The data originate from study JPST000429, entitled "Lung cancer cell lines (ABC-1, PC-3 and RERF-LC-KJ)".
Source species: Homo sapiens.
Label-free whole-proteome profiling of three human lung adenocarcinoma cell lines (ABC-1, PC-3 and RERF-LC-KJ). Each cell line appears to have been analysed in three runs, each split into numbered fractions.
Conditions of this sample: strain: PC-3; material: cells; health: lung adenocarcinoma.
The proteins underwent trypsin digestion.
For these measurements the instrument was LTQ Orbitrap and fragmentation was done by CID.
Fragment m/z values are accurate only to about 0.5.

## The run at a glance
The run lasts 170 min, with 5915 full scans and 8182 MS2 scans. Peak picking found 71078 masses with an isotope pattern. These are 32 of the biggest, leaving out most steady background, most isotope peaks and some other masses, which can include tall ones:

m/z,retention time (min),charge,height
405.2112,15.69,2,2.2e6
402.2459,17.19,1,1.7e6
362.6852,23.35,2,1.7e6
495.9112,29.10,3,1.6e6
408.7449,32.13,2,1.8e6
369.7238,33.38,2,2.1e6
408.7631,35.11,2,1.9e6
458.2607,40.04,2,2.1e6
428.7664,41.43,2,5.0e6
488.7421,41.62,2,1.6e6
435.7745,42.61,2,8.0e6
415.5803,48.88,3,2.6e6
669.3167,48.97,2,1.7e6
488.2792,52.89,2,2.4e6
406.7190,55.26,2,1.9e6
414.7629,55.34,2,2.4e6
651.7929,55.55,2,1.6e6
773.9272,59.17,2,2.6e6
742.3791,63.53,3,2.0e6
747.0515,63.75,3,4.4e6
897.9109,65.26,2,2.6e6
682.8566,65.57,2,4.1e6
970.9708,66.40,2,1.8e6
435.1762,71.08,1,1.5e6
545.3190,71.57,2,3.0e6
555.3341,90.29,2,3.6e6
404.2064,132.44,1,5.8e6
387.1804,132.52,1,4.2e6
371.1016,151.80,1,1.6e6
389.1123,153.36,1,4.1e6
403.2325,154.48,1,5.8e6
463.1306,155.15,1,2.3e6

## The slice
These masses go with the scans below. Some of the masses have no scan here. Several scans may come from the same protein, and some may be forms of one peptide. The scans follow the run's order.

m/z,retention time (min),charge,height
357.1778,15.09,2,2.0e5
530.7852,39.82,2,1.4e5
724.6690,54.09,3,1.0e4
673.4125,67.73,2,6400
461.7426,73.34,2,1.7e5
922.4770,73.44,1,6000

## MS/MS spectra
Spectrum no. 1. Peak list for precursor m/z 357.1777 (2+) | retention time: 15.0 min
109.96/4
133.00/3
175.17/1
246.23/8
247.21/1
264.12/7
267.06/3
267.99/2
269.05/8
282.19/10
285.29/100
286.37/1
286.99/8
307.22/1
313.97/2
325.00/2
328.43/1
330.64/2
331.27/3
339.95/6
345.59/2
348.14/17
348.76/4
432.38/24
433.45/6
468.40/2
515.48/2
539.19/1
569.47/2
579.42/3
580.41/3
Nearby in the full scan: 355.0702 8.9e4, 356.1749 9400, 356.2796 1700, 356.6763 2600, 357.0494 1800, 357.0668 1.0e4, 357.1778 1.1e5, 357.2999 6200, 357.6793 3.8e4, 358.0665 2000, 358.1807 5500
First choice: SSATYGK (confidence 0.90)
Source protein: Tyrosine-protein phosphatase non-receptor type 14 (PTPN14, Q15678) (or a close relative)
Peak annotations: 348.14: parent-H2O++; 246.23: b3+

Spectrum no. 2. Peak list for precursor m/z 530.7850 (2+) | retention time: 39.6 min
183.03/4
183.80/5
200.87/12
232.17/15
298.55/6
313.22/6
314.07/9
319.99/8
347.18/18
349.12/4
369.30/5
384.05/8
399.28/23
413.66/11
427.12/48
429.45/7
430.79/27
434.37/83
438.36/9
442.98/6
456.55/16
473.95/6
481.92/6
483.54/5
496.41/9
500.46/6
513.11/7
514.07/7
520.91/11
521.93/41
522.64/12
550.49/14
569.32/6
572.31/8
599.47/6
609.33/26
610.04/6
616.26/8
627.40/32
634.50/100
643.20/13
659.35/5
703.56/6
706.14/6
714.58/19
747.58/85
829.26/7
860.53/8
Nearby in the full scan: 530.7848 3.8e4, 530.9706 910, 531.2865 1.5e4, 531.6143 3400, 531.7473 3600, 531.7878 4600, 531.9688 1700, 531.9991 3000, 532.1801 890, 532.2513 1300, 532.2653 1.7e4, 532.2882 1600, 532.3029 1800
First choice: AEIITVSDGR (confidence 0.99)
Source protein: Vacuolar protein-sorting-associated protein 25 (VPS25, Q9BRG1)
Peak annotations: 634.50: y6+; 747.58: y7+; 434.37: y4+; 427.12: b4+; 521.93: parent-H2O++; 627.40: b6+; 430.79: y8++; 609.33: b6-H2O+; 399.28: a4+; 714.58: b7+; 347.18: y3+; 232.17: y2+; 200.87: b2+; 522.64: parent-NH3++; 314.07: b3+; 616.26: y6-H2O+; 860.53: y8+; 829.26: b8+; 599.47: a6+; 183.03: b2-H2O+

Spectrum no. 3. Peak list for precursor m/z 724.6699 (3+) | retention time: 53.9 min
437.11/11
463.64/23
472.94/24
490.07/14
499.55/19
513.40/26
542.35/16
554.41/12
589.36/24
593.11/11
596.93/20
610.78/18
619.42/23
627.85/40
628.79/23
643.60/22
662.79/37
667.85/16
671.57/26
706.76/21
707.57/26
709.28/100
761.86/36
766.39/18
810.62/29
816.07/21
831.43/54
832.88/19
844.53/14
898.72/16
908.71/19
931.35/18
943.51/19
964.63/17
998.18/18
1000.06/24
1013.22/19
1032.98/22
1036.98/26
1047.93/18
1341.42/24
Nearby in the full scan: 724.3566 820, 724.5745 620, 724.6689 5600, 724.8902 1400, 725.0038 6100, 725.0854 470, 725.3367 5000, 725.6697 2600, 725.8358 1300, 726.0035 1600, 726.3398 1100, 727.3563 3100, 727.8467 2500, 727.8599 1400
First choice: QSSM(ox)TVM(ox)EAQESPLFNNVK (confidence 0.60); else something unlisted (confidence 0.40)
Source protein: Vacuolar protein-sorting-associated protein 25 (VPS25, Q9BRG1), if the peptide is right
Peak annotations: 831.43: y7+; 627.85: b11++; 761.86: y13++; 671.57: b12++; 1341.42: b12+; 499.55: b9++; 554.41: b10-H2O++

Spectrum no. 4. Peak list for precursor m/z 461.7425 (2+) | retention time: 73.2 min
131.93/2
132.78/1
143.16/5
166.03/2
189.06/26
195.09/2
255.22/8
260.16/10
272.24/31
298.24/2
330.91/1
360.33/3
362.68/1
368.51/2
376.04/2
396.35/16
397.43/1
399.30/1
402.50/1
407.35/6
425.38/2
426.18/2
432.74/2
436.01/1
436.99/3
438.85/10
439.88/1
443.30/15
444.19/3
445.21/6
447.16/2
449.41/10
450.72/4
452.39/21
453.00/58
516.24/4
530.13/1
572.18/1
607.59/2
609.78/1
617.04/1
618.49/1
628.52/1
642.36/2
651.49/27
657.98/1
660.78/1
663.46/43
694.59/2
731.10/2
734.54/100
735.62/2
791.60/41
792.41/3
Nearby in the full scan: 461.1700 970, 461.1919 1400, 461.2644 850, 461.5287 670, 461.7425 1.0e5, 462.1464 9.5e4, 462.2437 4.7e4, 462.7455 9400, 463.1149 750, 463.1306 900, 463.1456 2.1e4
First choice: DRPFFAGL (confidence 0.98)
Source protein: Isoform 3 of Nucleoside diphosphate kinase B (NME2, P22392-2) (or a close relative)
Peak annotations: 734.54: b6+; 453.00: parent-H2O++; 663.46: b5+; 791.60: b7+; 272.24: b2+; 651.49: y6+; 189.06: y2+; 396.35: b7++; 260.16: y3+; 255.22: b2-NH3+; 407.35: y4+; 516.24: b4+; 792.41: b7+ M+1; 735.62: b6+ M+1

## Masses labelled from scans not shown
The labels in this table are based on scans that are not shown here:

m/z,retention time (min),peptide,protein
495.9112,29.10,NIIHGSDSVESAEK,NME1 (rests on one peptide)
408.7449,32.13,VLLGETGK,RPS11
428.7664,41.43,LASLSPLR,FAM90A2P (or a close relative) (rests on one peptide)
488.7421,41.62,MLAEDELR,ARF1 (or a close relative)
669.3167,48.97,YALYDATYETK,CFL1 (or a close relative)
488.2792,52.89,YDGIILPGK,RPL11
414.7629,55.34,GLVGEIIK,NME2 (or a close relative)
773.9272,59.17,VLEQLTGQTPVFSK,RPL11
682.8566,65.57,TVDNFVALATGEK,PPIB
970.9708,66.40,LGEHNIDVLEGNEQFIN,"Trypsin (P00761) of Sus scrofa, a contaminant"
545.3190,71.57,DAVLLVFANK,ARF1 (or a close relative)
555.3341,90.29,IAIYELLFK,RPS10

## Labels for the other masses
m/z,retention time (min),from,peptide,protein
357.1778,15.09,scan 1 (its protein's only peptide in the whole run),SSATYGK,PTPN14 (or a close relative) (rests on one peptide)
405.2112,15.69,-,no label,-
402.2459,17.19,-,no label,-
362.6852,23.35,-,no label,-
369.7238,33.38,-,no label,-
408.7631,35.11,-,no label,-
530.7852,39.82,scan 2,AEIITVSDGR,VPS25
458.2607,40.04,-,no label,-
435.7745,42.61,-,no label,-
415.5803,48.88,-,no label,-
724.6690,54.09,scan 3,QSSM(ox)TVM(ox)EAQESPLFNNVK (uncertain),"VPS25, if the peptide is right"
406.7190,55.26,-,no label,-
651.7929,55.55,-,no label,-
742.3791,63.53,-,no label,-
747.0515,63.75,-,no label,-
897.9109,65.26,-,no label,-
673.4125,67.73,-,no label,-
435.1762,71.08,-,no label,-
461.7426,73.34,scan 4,DRPFFAGL,NME2 (or a close relative)
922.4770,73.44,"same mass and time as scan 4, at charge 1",DRPFFAGL,NME2 (or a close relative)
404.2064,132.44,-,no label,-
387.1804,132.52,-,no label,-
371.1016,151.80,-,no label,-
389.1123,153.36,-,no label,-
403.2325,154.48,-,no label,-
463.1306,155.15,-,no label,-